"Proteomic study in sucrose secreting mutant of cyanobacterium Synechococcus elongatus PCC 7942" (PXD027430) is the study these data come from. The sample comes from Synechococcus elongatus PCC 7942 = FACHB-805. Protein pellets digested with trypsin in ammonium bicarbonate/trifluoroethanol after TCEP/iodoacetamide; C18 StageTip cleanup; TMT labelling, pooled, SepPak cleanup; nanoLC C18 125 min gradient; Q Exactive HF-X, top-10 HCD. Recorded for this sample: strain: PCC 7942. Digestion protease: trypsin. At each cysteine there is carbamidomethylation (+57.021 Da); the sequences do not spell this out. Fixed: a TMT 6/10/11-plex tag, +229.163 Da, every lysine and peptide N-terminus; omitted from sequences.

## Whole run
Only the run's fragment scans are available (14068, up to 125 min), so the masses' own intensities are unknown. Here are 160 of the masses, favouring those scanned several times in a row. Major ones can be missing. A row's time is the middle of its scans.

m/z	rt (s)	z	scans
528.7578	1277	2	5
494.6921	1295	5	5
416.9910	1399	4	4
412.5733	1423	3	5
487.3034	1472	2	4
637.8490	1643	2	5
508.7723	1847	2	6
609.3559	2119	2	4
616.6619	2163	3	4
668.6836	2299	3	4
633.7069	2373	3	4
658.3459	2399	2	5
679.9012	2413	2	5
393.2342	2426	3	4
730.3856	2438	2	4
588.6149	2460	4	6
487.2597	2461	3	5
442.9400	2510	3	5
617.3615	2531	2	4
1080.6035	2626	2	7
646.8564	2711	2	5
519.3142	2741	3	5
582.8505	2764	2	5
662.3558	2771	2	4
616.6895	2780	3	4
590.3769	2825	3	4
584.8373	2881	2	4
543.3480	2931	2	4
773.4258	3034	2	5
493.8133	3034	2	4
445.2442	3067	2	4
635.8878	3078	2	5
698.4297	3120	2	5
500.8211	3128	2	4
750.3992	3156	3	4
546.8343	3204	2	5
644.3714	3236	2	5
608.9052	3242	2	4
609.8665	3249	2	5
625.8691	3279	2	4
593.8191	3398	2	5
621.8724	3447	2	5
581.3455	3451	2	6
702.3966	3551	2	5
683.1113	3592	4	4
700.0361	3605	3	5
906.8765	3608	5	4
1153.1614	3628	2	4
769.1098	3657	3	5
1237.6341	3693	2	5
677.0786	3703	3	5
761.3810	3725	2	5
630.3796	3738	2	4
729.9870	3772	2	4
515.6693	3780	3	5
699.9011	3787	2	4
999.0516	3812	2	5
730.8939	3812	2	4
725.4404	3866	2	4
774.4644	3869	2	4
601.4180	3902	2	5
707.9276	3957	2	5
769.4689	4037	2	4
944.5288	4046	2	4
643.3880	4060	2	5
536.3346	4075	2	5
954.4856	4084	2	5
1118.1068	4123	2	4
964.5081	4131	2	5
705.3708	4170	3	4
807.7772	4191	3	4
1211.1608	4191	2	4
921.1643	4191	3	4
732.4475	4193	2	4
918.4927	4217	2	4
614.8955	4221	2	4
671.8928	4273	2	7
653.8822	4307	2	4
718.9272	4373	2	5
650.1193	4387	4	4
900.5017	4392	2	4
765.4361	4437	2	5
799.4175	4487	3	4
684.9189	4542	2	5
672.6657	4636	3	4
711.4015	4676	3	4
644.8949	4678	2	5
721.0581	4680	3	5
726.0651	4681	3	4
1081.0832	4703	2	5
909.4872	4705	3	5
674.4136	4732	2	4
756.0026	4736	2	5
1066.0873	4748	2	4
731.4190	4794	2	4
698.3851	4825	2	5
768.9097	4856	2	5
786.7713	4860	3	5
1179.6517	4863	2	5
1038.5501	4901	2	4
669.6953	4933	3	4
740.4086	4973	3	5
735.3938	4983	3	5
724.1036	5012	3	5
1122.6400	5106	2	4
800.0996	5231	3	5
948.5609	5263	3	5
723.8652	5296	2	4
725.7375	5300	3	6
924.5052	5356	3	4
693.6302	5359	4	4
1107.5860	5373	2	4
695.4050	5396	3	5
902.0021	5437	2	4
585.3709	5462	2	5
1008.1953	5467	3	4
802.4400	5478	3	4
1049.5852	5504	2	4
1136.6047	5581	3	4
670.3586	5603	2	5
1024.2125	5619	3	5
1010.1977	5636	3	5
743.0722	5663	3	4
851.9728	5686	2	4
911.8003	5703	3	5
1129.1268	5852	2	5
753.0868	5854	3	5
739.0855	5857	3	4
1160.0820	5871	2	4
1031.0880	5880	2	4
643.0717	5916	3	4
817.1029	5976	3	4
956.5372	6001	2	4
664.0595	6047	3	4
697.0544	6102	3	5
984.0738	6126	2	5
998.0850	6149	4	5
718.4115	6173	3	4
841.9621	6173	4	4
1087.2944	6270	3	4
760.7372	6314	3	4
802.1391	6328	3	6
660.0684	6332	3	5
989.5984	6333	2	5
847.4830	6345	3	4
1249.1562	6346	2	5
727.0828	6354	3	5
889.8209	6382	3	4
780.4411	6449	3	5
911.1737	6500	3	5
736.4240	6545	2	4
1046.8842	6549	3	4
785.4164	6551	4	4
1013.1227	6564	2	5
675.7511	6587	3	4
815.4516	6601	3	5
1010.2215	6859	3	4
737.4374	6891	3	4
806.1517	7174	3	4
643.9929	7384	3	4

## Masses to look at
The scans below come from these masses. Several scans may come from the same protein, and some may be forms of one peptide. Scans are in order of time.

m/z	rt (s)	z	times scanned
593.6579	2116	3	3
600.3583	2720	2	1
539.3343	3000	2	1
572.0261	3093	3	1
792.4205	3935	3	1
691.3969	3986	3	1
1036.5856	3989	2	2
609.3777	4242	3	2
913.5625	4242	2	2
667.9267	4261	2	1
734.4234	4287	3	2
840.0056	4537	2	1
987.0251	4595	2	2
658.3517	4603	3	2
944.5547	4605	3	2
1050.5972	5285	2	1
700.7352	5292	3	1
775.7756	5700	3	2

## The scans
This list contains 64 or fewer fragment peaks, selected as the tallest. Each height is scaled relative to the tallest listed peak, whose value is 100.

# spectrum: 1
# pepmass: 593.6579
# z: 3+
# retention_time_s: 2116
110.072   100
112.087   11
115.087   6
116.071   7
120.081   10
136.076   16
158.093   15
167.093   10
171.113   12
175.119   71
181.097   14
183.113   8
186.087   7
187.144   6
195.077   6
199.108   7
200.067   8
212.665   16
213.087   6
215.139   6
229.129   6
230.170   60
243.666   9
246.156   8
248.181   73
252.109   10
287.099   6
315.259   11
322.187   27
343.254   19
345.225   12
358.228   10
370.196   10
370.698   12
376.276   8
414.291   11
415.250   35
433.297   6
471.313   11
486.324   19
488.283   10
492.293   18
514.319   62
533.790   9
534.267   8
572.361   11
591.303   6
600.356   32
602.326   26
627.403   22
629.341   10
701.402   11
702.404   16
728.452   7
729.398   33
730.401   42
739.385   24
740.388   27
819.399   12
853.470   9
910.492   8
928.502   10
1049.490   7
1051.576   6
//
Interpretation: IAGEEPTIHNAIER, probability 0.99
Interpreted peaks: imm(H) = 110.072, imm(R-NH3) = 112.087, y1-NH3 = 158.093, y1 = 175.119, cleaved tag = 230.170, a1 = 315.259, b1 = 343.254, y6²⁺ = 370.196, b2 = 414.291, b3 = 471.313, y4 = 488.283, a4 = 572.361, b4 = 600.356, y5 = 602.326, a5 = 701.402, b5 = 729.398, y6 = 739.385

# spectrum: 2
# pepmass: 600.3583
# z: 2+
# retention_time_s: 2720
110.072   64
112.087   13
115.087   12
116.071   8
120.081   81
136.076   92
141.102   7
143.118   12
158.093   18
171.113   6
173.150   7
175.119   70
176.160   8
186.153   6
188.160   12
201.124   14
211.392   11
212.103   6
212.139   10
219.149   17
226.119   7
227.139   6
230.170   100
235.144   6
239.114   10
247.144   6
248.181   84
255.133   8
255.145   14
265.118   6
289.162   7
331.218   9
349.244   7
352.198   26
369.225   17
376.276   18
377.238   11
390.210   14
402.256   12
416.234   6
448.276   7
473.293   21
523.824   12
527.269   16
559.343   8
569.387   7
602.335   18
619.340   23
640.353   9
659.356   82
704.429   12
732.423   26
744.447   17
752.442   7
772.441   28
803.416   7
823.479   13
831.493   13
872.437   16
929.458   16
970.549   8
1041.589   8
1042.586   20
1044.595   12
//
Interpretation: FAGGGIVPPR, probability 0.99
Interpreted peaks: imm(R-NH3) = 112.087, imm(F) = 120.081, y1-NH3 = 158.093, y1 = 175.119, cleaved tag = 230.170, y2-NH3 = 255.145, a1 = 349.244, y3-NH3 = 352.198, y3 = 369.225, b1 = 377.238, b2 = 448.276, b5 = 619.340, a6 = 704.429, b6 = 732.423, y8 = 752.442, y9 = 823.479, b7 = 831.493

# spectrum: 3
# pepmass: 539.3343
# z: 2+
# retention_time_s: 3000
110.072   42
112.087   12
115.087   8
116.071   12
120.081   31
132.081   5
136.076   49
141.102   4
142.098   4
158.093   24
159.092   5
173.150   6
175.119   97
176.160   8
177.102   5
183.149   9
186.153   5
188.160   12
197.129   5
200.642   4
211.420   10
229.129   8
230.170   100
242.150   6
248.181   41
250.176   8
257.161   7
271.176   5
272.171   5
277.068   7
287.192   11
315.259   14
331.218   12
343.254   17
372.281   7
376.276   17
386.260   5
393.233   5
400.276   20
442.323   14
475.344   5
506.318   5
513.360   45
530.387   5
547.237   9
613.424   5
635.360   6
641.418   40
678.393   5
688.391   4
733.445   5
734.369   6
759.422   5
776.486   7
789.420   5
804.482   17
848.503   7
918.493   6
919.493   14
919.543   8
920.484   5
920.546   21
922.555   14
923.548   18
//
Interpretation: GILQYVR, probability 0.98
Interpreted peaks: imm(R-NH3) = 112.087, imm(Y) = 136.076, y1-NH3 = 158.093, y1 = 175.119, cleaved tag = 230.170, y2-NH3 = 257.161, b1 = 287.192, a2 = 372.281, b2 = 400.276, b3 = 513.360, a4 = 613.424, b4 = 641.418, y5 = 678.393, a5 = 776.486, b5 = 804.482

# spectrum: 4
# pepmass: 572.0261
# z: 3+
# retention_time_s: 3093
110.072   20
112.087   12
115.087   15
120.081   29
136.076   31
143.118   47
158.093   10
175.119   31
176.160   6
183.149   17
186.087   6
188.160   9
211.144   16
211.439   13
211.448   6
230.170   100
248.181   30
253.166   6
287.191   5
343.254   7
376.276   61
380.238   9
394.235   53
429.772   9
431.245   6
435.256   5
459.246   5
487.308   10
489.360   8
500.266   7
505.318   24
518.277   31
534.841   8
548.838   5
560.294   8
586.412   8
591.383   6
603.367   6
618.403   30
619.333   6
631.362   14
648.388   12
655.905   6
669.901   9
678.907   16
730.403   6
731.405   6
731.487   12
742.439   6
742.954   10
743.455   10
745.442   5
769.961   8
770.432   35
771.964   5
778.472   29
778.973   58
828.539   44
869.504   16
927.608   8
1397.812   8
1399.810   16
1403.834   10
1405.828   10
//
Interpretation: GGSSLRVPLLEK, probability 0.99
Interpreted peaks: imm(R-NH3) = 112.087, cleaved tag = 230.170, y2²⁺ = 253.166, b1 = 287.191, y1 = 376.276, b6²⁺ = 394.235, b3 = 431.245, b7-NH3²⁺ = 435.256, y2-H2O = 487.308, b4-H2O = 500.266, y2 = 505.318, b4 = 518.277, b9²⁺ = 548.838, a5 = 603.367, y3 = 618.403, b5 = 631.362, b11²⁺ = 669.901, y4 = 731.487, b6-NH3 = 770.432, y5 = 828.539, b7-NH3 = 869.504, y6 = 927.608

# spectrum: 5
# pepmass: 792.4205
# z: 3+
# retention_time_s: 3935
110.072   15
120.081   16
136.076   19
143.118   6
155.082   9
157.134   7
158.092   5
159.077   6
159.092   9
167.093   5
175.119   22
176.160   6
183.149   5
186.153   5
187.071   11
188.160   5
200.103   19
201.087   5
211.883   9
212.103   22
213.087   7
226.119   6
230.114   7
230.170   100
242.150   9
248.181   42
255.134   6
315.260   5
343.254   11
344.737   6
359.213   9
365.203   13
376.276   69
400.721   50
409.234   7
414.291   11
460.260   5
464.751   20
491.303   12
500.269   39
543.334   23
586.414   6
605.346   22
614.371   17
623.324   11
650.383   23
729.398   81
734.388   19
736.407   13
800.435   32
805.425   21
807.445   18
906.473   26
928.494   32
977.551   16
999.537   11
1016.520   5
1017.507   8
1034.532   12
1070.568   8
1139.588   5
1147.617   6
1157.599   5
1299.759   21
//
Interpretation: IAEADAQAASAIQTAENDK, probability 0.99
Interpreted peaks: internal-AS = 159.077, internal-AD = 187.071, internal-AQ = 200.103, internal-AE = 201.087, internal-QT-H2O = 212.103, internal-QT = 230.114, cleaved tag = 230.170, internal-IQ = 242.150, a1 = 315.260, b1 = 343.254, y1 = 376.276, b2 = 414.291, y2 = 491.303, b3 = 543.334, y3 = 605.346, b4 = 614.371, b5 = 729.398, y4 = 734.388, b6 = 800.435, y5 = 805.425, y6 = 906.473, b7 = 928.494, b8 = 999.537, y7-H2O = 1016.520, y7-NH3 = 1017.507, y7 = 1034.532, b9 = 1070.568, b10-H2O = 1139.588, y8 = 1147.617, b10 = 1157.599

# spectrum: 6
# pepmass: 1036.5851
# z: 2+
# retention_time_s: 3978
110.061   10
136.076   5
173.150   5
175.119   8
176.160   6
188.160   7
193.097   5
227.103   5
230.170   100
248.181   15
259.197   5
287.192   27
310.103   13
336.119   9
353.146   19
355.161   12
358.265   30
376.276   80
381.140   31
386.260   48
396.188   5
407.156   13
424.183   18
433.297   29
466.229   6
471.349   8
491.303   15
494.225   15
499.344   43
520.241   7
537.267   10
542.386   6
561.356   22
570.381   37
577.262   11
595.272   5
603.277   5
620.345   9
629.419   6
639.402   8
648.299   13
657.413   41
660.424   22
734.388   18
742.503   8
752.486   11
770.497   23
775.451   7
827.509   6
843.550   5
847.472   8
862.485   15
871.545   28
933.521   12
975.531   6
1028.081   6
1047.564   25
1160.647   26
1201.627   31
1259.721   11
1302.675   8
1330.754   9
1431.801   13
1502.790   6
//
Interpretation: GVLASLTPEQINEDK, probability 0.99
Interpreted peaks: internal-PE = 227.103, cleaved tag = 230.170, a1 = 259.197, b1 = 287.192, internal-PEQ = 355.161, a2 = 358.265, y1 = 376.276, b2 = 386.260, a3 = 471.349, y2 = 491.303, b3 = 499.344, a4 = 542.386, b4 = 570.381, y3 = 620.345, a5 = 629.419, b5-H2O = 639.402, b5 = 657.413, y4 = 734.388, a6 = 742.503, b6-H2O = 752.486, b6 = 770.497, a7 = 843.550, y5 = 847.472, b7 = 871.545, y6 = 975.531, precursor-NH3²⁺ = 1028.081, y8 = 1201.627, y9 = 1302.675, y11 = 1502.790

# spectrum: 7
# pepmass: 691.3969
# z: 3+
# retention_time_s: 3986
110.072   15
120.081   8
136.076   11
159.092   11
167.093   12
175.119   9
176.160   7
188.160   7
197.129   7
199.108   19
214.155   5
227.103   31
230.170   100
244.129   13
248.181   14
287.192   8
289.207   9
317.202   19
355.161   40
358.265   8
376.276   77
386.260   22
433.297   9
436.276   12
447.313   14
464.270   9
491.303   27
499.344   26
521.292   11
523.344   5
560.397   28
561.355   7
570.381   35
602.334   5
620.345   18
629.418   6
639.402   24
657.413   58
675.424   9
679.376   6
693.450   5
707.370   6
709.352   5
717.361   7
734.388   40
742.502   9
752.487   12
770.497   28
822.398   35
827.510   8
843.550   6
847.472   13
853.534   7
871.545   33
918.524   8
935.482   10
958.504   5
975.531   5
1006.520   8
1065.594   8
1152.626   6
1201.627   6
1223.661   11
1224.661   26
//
The same neutral mass as scan 6, in a different charge state and at about the same time. Shared peaks include that scan's b7, y1, y2, y3, y4, y5, y6 and y8.
Interpretation: GVLASLTPEQINEDK, probability 0.90
Interpreted peaks: internal-TP = 199.108, internal-PE = 227.103, cleaved tag = 230.170, b1 = 287.192, internal-PEQ = 355.161, a2 = 358.265, y1 = 376.276, b2 = 386.260, y2 = 491.303, b3 = 499.344, b4 = 570.381, y3-H2O = 602.334, y3 = 620.345, a5 = 629.418, b5-H2O = 639.402, b5 = 657.413, y4-NH3 = 717.361, y4 = 734.388, a6 = 742.502, b6-H2O = 752.487, b6 = 770.497, a7 = 843.550, y5 = 847.472, b7-H2O = 853.534, b7 = 871.545, y6-NH3 = 958.504, y6 = 975.531, y8 = 1201.627
Likely co-fragmented peptide: SFGWDLAK, charge 2, m/z 691.40; its peaks: y2 = 447.313, b2 = 464.270, b3 = 521.292, y3 = 560.397, y4 = 675.424, b4 = 707.370, b5 = 822.398, y6 = 918.524, b6 = 935.482, b7 = 1006.520, y7 = 1065.594

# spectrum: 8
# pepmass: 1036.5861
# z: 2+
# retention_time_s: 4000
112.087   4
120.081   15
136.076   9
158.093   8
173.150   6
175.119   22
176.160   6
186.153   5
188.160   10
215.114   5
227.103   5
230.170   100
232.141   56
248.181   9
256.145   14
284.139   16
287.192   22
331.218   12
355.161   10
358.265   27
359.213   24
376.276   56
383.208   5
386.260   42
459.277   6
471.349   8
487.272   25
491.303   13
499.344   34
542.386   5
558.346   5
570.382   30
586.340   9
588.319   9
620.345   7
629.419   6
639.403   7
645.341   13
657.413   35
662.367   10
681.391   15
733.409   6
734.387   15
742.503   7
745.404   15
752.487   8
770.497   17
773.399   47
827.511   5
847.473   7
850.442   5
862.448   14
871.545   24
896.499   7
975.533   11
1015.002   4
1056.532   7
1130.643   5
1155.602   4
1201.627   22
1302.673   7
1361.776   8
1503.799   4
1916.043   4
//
The same precursor as scan 6 and at about the same time. The peaks in common include scan 6's y1, y2, y3, y4, y5, y6, y8 and y9.
Interpretation: GVLASLTPEQINEDK, probability 0.99
Interpreted peaks: internal-PE = 227.103, cleaved tag = 230.170, b1 = 287.192, internal-PEQ = 355.161, a2 = 358.265, y1 = 376.276, b2 = 386.260, a3 = 471.349, y2 = 491.303, b3 = 499.344, a4 = 542.386, b4 = 570.382, y3 = 620.345, a5 = 629.419, b5-H2O = 639.403, b5 = 657.413, y4 = 734.387, a6 = 742.503, b6-H2O = 752.487, b6 = 770.497, y5 = 847.473, b7 = 871.545, y6 = 975.533, y8 = 1201.627, y9 = 1302.673
Likely co-fragmented peptide: EQTGQPWVFSDDEPGKIQVYDGR, charge 3, m/z 1037.19; its peaks: y1 = 175.119, y2 = 232.141, b2 = 487.272, b3 = 588.319, b4 = 645.341, b5 = 773.399, y7 = 850.442, b7 = 1056.532, b8 = 1155.602, y10 = 1361.776

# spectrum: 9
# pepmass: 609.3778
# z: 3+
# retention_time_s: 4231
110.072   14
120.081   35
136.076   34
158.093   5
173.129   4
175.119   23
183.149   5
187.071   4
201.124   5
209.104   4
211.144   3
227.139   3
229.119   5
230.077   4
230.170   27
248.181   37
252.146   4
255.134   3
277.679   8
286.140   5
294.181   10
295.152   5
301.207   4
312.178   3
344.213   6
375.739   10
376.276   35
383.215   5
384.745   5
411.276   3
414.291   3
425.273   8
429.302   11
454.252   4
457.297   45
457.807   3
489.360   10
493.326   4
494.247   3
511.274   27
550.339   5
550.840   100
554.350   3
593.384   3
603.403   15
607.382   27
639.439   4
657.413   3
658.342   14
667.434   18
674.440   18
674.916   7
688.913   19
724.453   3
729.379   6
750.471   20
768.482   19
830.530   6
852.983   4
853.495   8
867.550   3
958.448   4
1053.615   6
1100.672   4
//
Interpretation: GGIPLTVEGVANIK, probability 0.99
Interpreted peaks: cleaved tag = 230.170, internal-VEG = 286.140, b2 = 344.213, y1 = 376.276, internal-IPLT = 425.273, a3 = 429.302, b3 = 457.297, y2 = 489.360, b4 = 554.350, y3 = 603.403, a5 = 639.439, y4-NH3 = 657.413, b5 = 667.434, y4 = 674.440, b6-H2O = 750.471, b6 = 768.482, y6 = 830.530, b7 = 867.550, b9 = 1053.615

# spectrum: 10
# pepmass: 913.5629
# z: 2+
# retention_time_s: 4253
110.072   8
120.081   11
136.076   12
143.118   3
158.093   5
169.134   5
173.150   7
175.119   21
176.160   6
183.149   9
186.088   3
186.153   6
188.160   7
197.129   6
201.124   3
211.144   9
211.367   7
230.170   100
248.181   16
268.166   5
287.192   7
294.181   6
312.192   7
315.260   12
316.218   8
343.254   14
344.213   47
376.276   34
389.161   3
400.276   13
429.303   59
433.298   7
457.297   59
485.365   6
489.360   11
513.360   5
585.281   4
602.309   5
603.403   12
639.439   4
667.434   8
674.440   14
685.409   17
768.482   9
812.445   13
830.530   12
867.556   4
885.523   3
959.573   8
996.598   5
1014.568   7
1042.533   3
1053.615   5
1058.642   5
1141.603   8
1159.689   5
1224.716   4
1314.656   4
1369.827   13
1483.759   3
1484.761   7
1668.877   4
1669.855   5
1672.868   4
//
Same neutral mass as scan 9, at another charge and at about the same time. The peaks in common include that scan's b6, b7, b9, y1, y2, y3, y4 and y6.
Interpretation: GGIPLTVEGVANIK, probability 0.99
Interpreted peaks: internal-AN-CO = 158.093, internal-IP-CO = 183.149, internal-AN = 186.088, internal-TV = 201.124, internal-IP = 211.144, cleaved tag = 230.170, internal-GIP = 268.166, b1 = 287.192, internal-PLT-H2O = 294.181, internal-PLT = 312.192, a2 = 316.218, b2 = 344.213, y1 = 376.276, a3 = 429.303, b3 = 457.297, y2 = 489.360, y3 = 603.403, a5 = 639.439, b5 = 667.434, y4 = 674.440, b6 = 768.482, y6 = 830.530, b7 = 867.556, y7 = 959.573, b8 = 996.598, b9 = 1053.615, y8 = 1058.642, y9 = 1159.689, y11 = 1369.827
Likely co-fragmented peptide: LGIGDVTEPLPVACR, charge 2, m/z 913.51; its peaks: y1 = 175.119, b2 = 400.276, b3 = 513.360, y5 = 602.309, b5 = 685.409, y7 = 812.445, b7 = 885.523, b8 = 1014.568, y9 = 1042.533, y10 = 1141.603, y14 = 1483.759

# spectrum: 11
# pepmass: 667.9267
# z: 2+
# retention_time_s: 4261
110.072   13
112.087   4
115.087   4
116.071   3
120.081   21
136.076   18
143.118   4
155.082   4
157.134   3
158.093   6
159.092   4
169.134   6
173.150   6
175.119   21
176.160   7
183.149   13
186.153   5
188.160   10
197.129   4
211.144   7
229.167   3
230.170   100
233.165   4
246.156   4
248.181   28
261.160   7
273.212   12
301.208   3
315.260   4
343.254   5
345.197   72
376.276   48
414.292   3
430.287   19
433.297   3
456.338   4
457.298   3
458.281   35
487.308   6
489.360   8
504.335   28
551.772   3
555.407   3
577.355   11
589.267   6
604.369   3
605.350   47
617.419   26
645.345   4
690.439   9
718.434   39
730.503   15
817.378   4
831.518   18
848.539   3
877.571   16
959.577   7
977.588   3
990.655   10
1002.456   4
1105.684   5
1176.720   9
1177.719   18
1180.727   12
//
Interpretation: DIFLLQK, probability 0.99
Interpreted peaks: imm(F) = 120.081, cleaved tag = 230.170, internal-IF-CO = 233.165, internal-IF = 261.160, b1 = 345.197, y1 = 376.276, a2 = 430.287, b2 = 458.281, y2-NH3 = 487.308, y2 = 504.335, a3 = 577.355, b3 = 605.350, y3 = 617.419, a4 = 690.439, b4 = 718.434, y4 = 730.503, b5 = 831.518, y5 = 877.571, b6 = 959.577, y6 = 990.655

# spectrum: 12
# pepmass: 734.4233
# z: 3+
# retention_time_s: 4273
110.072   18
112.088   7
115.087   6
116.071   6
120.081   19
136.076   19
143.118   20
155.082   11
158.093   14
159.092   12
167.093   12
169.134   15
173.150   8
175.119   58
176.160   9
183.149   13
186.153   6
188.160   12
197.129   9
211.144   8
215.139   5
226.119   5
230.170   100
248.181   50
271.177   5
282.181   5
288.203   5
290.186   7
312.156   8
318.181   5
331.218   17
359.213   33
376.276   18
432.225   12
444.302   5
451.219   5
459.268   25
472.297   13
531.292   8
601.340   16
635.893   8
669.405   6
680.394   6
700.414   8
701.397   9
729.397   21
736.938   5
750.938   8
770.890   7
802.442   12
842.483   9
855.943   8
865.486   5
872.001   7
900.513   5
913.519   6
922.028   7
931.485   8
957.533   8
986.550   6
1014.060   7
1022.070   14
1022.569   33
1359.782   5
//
Interpretation: EIEQIAKETLEGNLR, probability 0.99
Interpreted peaks: imm(R-NH3) = 112.088, y1-NH3 = 158.093, y1 = 175.119, cleaved tag = 230.170, y2-NH3 = 271.177, y2 = 288.203, a1 = 331.218, b1 = 359.213, a2 = 444.302, y4 = 459.268, b2 = 472.297, b3 = 601.340, b7²⁺ = 635.893, y10²⁺ = 680.394, b8²⁺ = 700.414, y6 = 701.397, b4 = 729.397, y11²⁺ = 736.938, b9²⁺ = 750.938, y7 = 802.442, b5 = 842.483, y13²⁺ = 865.486, b11²⁺ = 872.001, b12²⁺ = 900.513, b6 = 913.519, y14²⁺ = 922.028, y8 = 931.485, b13²⁺ = 957.533, y10 = 1359.782

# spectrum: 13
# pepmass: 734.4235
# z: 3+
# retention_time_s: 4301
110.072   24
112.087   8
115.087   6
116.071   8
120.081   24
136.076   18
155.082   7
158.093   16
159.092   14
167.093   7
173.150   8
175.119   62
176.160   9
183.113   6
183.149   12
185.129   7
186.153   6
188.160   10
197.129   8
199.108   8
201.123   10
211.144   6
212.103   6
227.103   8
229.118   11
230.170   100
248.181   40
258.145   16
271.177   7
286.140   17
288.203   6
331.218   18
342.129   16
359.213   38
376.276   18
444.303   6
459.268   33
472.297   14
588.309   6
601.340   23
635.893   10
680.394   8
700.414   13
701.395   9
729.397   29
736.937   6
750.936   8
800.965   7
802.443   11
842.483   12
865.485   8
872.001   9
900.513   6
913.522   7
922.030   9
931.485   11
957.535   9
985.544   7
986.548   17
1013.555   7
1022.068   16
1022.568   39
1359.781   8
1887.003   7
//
The same precursor as scan 12 and at about the same time. Shared peaks include scan 12's y6, y7, y8, y10, y10²⁺, y11²⁺, y13²⁺ and y14²⁺.
Interpretation: EIEQIAKETLEGNLR, probability 0.99
Interpreted peaks: imm(R-NH3) = 112.087, y1-NH3 = 158.093, y1 = 175.119, internal-IA = 185.129, cleaved tag = 230.170, y2-NH3 = 271.177, y2 = 288.203, a1 = 331.218, b1 = 359.213, a2 = 444.303, y4 = 459.268, b2 = 472.297, y5 = 588.309, b3 = 601.340, b7²⁺ = 635.893, y10²⁺ = 680.394, b8²⁺ = 700.414, y6 = 701.395, b4 = 729.397, y11²⁺ = 736.937, b9²⁺ = 750.936, y12²⁺ = 800.965, y7 = 802.443, b5 = 842.483, y13²⁺ = 865.485, b11²⁺ = 872.001, b12²⁺ = 900.513, b6 = 913.522, y14²⁺ = 922.030, y8 = 931.485, b13²⁺ = 957.535, y10 = 1359.781

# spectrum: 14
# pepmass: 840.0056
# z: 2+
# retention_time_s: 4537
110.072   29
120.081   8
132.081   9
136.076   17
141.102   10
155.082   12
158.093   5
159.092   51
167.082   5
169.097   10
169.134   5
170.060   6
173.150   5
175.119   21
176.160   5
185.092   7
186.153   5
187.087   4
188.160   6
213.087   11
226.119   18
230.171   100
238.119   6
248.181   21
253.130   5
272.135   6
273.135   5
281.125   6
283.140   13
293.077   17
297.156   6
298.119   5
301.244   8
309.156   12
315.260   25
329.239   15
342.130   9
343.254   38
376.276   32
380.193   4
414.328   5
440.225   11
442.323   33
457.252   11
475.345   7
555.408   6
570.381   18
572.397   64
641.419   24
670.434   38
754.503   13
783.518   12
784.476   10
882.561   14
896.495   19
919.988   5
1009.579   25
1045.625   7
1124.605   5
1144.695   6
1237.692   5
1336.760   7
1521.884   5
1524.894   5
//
Interpretation: IVIDLPGATLPANR, probability 0.99
Interpreted peaks: y1-NH3 = 158.093, y1 = 175.119, internal-PGA = 226.119, cleaved tag = 230.171, y2-NH3 = 272.135, internal-PAN = 283.140, a1 = 315.260, b1 = 343.254, a2 = 414.328, y4-NH3 = 440.225, b2 = 442.323, y4 = 457.252, b3 = 555.408, b4 = 670.434, b5 = 783.518, y9 = 896.495, y10 = 1009.579, y11 = 1124.605, y12 = 1237.692, y13 = 1336.760

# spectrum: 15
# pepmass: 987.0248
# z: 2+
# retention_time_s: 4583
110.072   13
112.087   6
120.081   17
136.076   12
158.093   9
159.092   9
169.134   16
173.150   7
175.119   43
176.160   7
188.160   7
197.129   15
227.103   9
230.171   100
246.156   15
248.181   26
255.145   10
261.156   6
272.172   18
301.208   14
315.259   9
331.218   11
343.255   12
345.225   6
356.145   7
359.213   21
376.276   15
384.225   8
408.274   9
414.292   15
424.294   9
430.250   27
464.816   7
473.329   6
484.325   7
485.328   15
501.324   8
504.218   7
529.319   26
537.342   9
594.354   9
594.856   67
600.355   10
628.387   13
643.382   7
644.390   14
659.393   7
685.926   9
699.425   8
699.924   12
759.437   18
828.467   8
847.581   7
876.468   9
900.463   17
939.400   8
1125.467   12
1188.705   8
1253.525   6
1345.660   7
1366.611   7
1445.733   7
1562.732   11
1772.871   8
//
Interpretation: EAVVAEAEADIATEVAR, probability 0.99
Interpreted peaks: imm(R-NH3) = 112.087, y1-NH3 = 158.093, y1 = 175.119, cleaved tag = 230.171, y2 = 246.156, a1 = 331.218, y3 = 345.225, b1 = 359.213, b2 = 430.250, a3 = 501.324, b3 = 529.319, b4 = 628.387, b5 = 699.425, y7 = 759.437, b6 = 828.467, y13 = 1345.660

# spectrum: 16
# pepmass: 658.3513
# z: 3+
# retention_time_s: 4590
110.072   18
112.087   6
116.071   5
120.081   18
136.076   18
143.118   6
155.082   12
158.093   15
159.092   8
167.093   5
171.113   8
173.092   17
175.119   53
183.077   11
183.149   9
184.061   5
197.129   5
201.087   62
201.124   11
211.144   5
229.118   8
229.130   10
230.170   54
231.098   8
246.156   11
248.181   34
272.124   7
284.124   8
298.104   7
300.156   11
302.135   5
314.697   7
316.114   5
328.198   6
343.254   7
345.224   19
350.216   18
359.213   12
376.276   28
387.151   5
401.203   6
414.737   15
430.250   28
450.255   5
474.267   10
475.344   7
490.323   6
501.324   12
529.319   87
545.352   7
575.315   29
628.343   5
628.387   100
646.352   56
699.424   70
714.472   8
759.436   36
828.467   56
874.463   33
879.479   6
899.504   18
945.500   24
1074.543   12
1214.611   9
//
Same neutral mass as scan 15, at another charge and at about the same time. Recurring here: scan 15's b3, b4, b5, b6, y1, y2, y3 and y7.
Interpretation: EAVVAEAEADIATEVAR, probability 0.99
Interpreted peaks: imm(R-NH3) = 112.087, internal-AV-CO = 143.118, internal-AT-H2O = 155.082, y1-NH3 = 158.093, internal-AV = 171.113, internal-AT = 173.092, y1 = 175.119, internal-AE-H2O = 183.077, internal-AE = 201.087, internal-DI-CO = 201.124, internal-DI = 229.118, y2-NH3 = 229.130, cleaved tag = 230.170, internal-TE = 231.098, y2 = 246.156, internal-AEA = 272.124, internal-ATE-H2O = 284.124, internal-EAD-H2O = 298.104, internal-VAE = 300.156, internal-ATE = 302.135, internal-EAD = 316.114, y3-NH3 = 328.198, y3 = 345.224, b1 = 359.213, internal-AEAD = 387.151, internal-DIAT = 401.203, b2 = 430.250, y4 = 474.267, a3 = 501.324, b3 = 529.319, y5 = 575.315, y6-H2O = 628.343, b4 = 628.387, y6 = 646.352, b5 = 699.424, y7 = 759.436, b6 = 828.467, y8 = 874.463, b7 = 899.504, y9 = 945.500, y10 = 1074.543, b10 = 1214.611

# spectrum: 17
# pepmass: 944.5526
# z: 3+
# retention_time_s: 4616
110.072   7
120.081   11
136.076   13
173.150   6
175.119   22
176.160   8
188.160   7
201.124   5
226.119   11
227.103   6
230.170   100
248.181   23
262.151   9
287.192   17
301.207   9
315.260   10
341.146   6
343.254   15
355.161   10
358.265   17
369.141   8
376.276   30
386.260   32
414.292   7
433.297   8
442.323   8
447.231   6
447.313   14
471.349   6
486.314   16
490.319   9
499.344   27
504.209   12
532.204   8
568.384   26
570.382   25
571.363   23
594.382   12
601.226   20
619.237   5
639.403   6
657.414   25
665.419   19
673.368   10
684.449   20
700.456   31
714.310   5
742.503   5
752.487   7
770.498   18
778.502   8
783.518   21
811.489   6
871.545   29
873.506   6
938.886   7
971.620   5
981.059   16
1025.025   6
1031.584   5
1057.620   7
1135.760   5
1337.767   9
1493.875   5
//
Compared with scan 7, the neutral mass is about 759.47 Da heavier. Recurring here: scan 7's b1, b2, b3, b4, b5, b6, b7 and y1. Shifted by that mass: scan 7's y4 to 1493.875 (y9 here).
Interpretation: GVLASLTPEQINEDKIAFAK, probability 0.99
Interpreted peaks: imm(F) = 120.081, internal-SL = 201.124, internal-PE = 227.103, cleaved tag = 230.170, b1 = 287.192, internal-PEQ = 355.161, a2 = 358.265, y1 = 376.276, b2 = 386.260, y2 = 447.313, a3 = 471.349, b3 = 499.344, y6²⁺ = 568.384, b4 = 570.382, y3 = 594.382, b5-H2O = 639.403, b5 = 657.414, y4 = 665.419, a6 = 742.503, b6-H2O = 752.487, b6 = 770.498, y5 = 778.502, b7 = 871.545, precursor-NH3³⁺ = 938.886, y13²⁺ = 981.059, y14²⁺ = 1031.584, y6 = 1135.760, y9 = 1493.875

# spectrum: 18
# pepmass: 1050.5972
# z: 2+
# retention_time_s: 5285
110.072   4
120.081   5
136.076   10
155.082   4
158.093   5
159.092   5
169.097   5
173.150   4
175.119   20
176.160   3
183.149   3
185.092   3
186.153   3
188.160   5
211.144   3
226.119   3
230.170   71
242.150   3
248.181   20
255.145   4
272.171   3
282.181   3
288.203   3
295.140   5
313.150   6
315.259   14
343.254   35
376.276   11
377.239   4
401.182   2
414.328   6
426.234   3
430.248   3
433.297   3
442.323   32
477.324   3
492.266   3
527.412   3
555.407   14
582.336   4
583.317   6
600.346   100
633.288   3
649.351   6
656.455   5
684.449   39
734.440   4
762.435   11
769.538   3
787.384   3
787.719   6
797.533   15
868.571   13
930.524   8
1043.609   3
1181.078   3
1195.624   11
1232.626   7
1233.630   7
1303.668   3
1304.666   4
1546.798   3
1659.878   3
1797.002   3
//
Interpretation: LVIEIAPGYTVDPSQLR, probability 0.99
Interpreted peaks: imm(Y) = 136.076, internal-PG = 155.082, y1-NH3 = 158.093, internal-AP = 169.097, y1 = 175.119, internal-PS = 185.092, internal-APG = 226.119, cleaved tag = 230.170, internal-QL = 242.150, internal-IAP = 282.181, y2 = 288.203, internal-PSQ-H2O = 295.140, internal-PSQ = 313.150, a1 = 315.259, b1 = 343.254, a2 = 414.328, internal-PSQL = 426.234, b2 = 442.323, a3 = 527.412, b3 = 555.407, y5-H2O = 582.336, y5-NH3 = 583.317, y5 = 600.346, internal-PGYTVD = 633.288, a4 = 656.455, b4 = 684.449, a5 = 769.538, b5 = 797.533, b6 = 868.571, y11 = 1232.626, y11+i = 1233.630, y12 = 1303.668, y12+i = 1304.666

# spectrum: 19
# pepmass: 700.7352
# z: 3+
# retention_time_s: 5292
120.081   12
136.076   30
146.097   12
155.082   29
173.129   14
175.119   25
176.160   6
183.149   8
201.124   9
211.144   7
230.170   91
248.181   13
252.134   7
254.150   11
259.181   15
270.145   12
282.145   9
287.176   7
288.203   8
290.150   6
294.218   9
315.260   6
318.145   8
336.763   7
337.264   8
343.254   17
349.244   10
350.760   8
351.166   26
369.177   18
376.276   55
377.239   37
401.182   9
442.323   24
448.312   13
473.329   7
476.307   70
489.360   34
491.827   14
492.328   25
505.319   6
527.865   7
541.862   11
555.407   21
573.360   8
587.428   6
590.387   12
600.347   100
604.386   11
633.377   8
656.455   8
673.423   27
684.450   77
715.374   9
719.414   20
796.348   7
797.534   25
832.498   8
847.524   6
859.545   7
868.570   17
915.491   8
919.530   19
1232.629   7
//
Same neutral mass as scan 18, at another charge and at about the same time. Shared peaks include scan 18's b3, b4, b5, b6, y1, y2, y5 and y11.
Interpretation: LVIEIAPGYTVDPSQLR, probability 0.99
Interpreted peaks: imm(Y) = 136.076, y1 = 175.119, cleaved tag = 230.170, y2 = 288.203, a1 = 315.260, internal-PGY = 318.145, b1 = 343.254, b2 = 442.323, b3 = 555.407, y5 = 600.347, a4 = 656.455, b4 = 684.450, y6 = 715.374, b5 = 797.534, b6 = 868.570, y8 = 915.491, y11 = 1232.629

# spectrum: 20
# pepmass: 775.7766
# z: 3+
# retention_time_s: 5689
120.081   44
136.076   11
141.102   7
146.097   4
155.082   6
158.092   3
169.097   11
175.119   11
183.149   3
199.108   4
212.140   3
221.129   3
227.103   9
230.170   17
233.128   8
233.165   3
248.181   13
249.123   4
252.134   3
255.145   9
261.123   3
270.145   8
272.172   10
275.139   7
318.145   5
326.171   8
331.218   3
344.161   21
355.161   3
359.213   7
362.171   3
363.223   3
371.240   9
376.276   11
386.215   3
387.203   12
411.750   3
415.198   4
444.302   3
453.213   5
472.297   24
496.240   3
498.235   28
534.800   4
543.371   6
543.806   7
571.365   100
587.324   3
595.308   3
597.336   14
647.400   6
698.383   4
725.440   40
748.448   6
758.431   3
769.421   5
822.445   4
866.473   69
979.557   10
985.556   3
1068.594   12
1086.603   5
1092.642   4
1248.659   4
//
Interpretation: ELVPGPYTFLLPATPEVPR, probability 0.99
Interpreted peaks: imm(F) = 120.081, imm(Y) = 136.076, internal-PA-CO = 141.102, internal-PG = 155.082, y1-NH3 = 158.092, internal-PA = 169.097, y1 = 175.119, internal-TP = 199.108, internal-TF-CO = 221.129, internal-PE = 227.103, cleaved tag = 230.170, internal-PY-CO = 233.128, internal-TF = 249.123, internal-PGP = 252.134, y2-NH3 = 255.145, internal-PY = 261.123, internal-PAT = 270.145, y2 = 272.172, internal-GPY = 318.145, internal-PEV = 326.171, a1 = 331.218, internal-PYT-H2O = 344.161, b1 = 359.213, internal-PYT = 362.171, y3 = 371.240, internal-PGPY = 415.198, a2 = 444.302, b2 = 472.297, internal-PATPE = 496.240, a3 = 543.371, b3 = 571.365, internal-PATPEV = 595.308, y5 = 597.336, y6 = 698.383, b5 = 725.440, y7 = 769.421, y8 = 866.473, y9 = 979.557, b7 = 985.556, b8-H2O = 1068.594, b8 = 1086.603, y10 = 1092.642

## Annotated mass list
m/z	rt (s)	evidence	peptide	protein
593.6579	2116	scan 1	IAGEEPTIHNAIER	Band 7 protein (Q54704)
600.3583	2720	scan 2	FAGGGIVPPR	N-acetylmuramoyl-L-alanine amidase (Q31KM9)
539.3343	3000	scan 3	GILQYVR	N-acetylmuramoyl-L-alanine amidase (Q31KM9)
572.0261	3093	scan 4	GGSSLRVPLLEK	Band 7 protein (Q54704)
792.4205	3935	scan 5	IAEADAQAASAIQTAENDK	Band 7 protein (Q54704)
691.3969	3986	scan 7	GVLASLTPEQINEDK	Band 7 protein (Q54704)
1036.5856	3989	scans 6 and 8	GVLASLTPEQINEDK	Band 7 protein (Q54704)
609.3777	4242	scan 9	GGIPLTVEGVANIK	Band 7 protein (Q54704)
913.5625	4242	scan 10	GGIPLTVEGVANIK	Band 7 protein (Q54704)
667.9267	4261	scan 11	DIFLLQK	Band 7 protein (Q54704)
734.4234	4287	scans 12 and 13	EIEQIAKETLEGNLR	Band 7 protein (Q54704)
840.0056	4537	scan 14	IVIDLPGATLPANR	N-acetylmuramoyl-L-alanine amidase (Q31KM9)
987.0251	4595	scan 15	EAVVAEAEADIATEVAR	Band 7 protein (Q54704)
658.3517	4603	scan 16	EAVVAEAEADIATEVAR	Band 7 protein (Q54704)
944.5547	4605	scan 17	GVLASLTPEQINEDKIAFAK	Band 7 protein (Q54704)
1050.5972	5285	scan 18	LVIEIAPGYTVDPSQLR	N-acetylmuramoyl-L-alanine amidase (Q31KM9)
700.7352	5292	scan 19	LVIEIAPGYTVDPSQLR	N-acetylmuramoyl-L-alanine amidase (Q31KM9)
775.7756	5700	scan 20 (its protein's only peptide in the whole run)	ELVPGPYTFLLPATPEVPR	Translation factor SUA5 (Q31KN9) (rests on one peptide)

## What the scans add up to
- Scans 1, 4, 5, 6, 7, 8, 9, 10, 11, 12, 13, 15, 16 and 17: 9 peptides of Band 7 protein (SEA0027, Q54704). These scans cover residues 58-69, 91-118, 126-160, 209-227, 257-273 and 345-351 of its 414 residues.
- Scans 2, 3, 14, 18 and 19: 4 peptides of N-acetylmuramoyl-L-alanine amidase (Synpcc7942_2360, Q31KM9). These scans cover residues 61-74, 98-114, 133-142 and 336-342 of its 344 residues.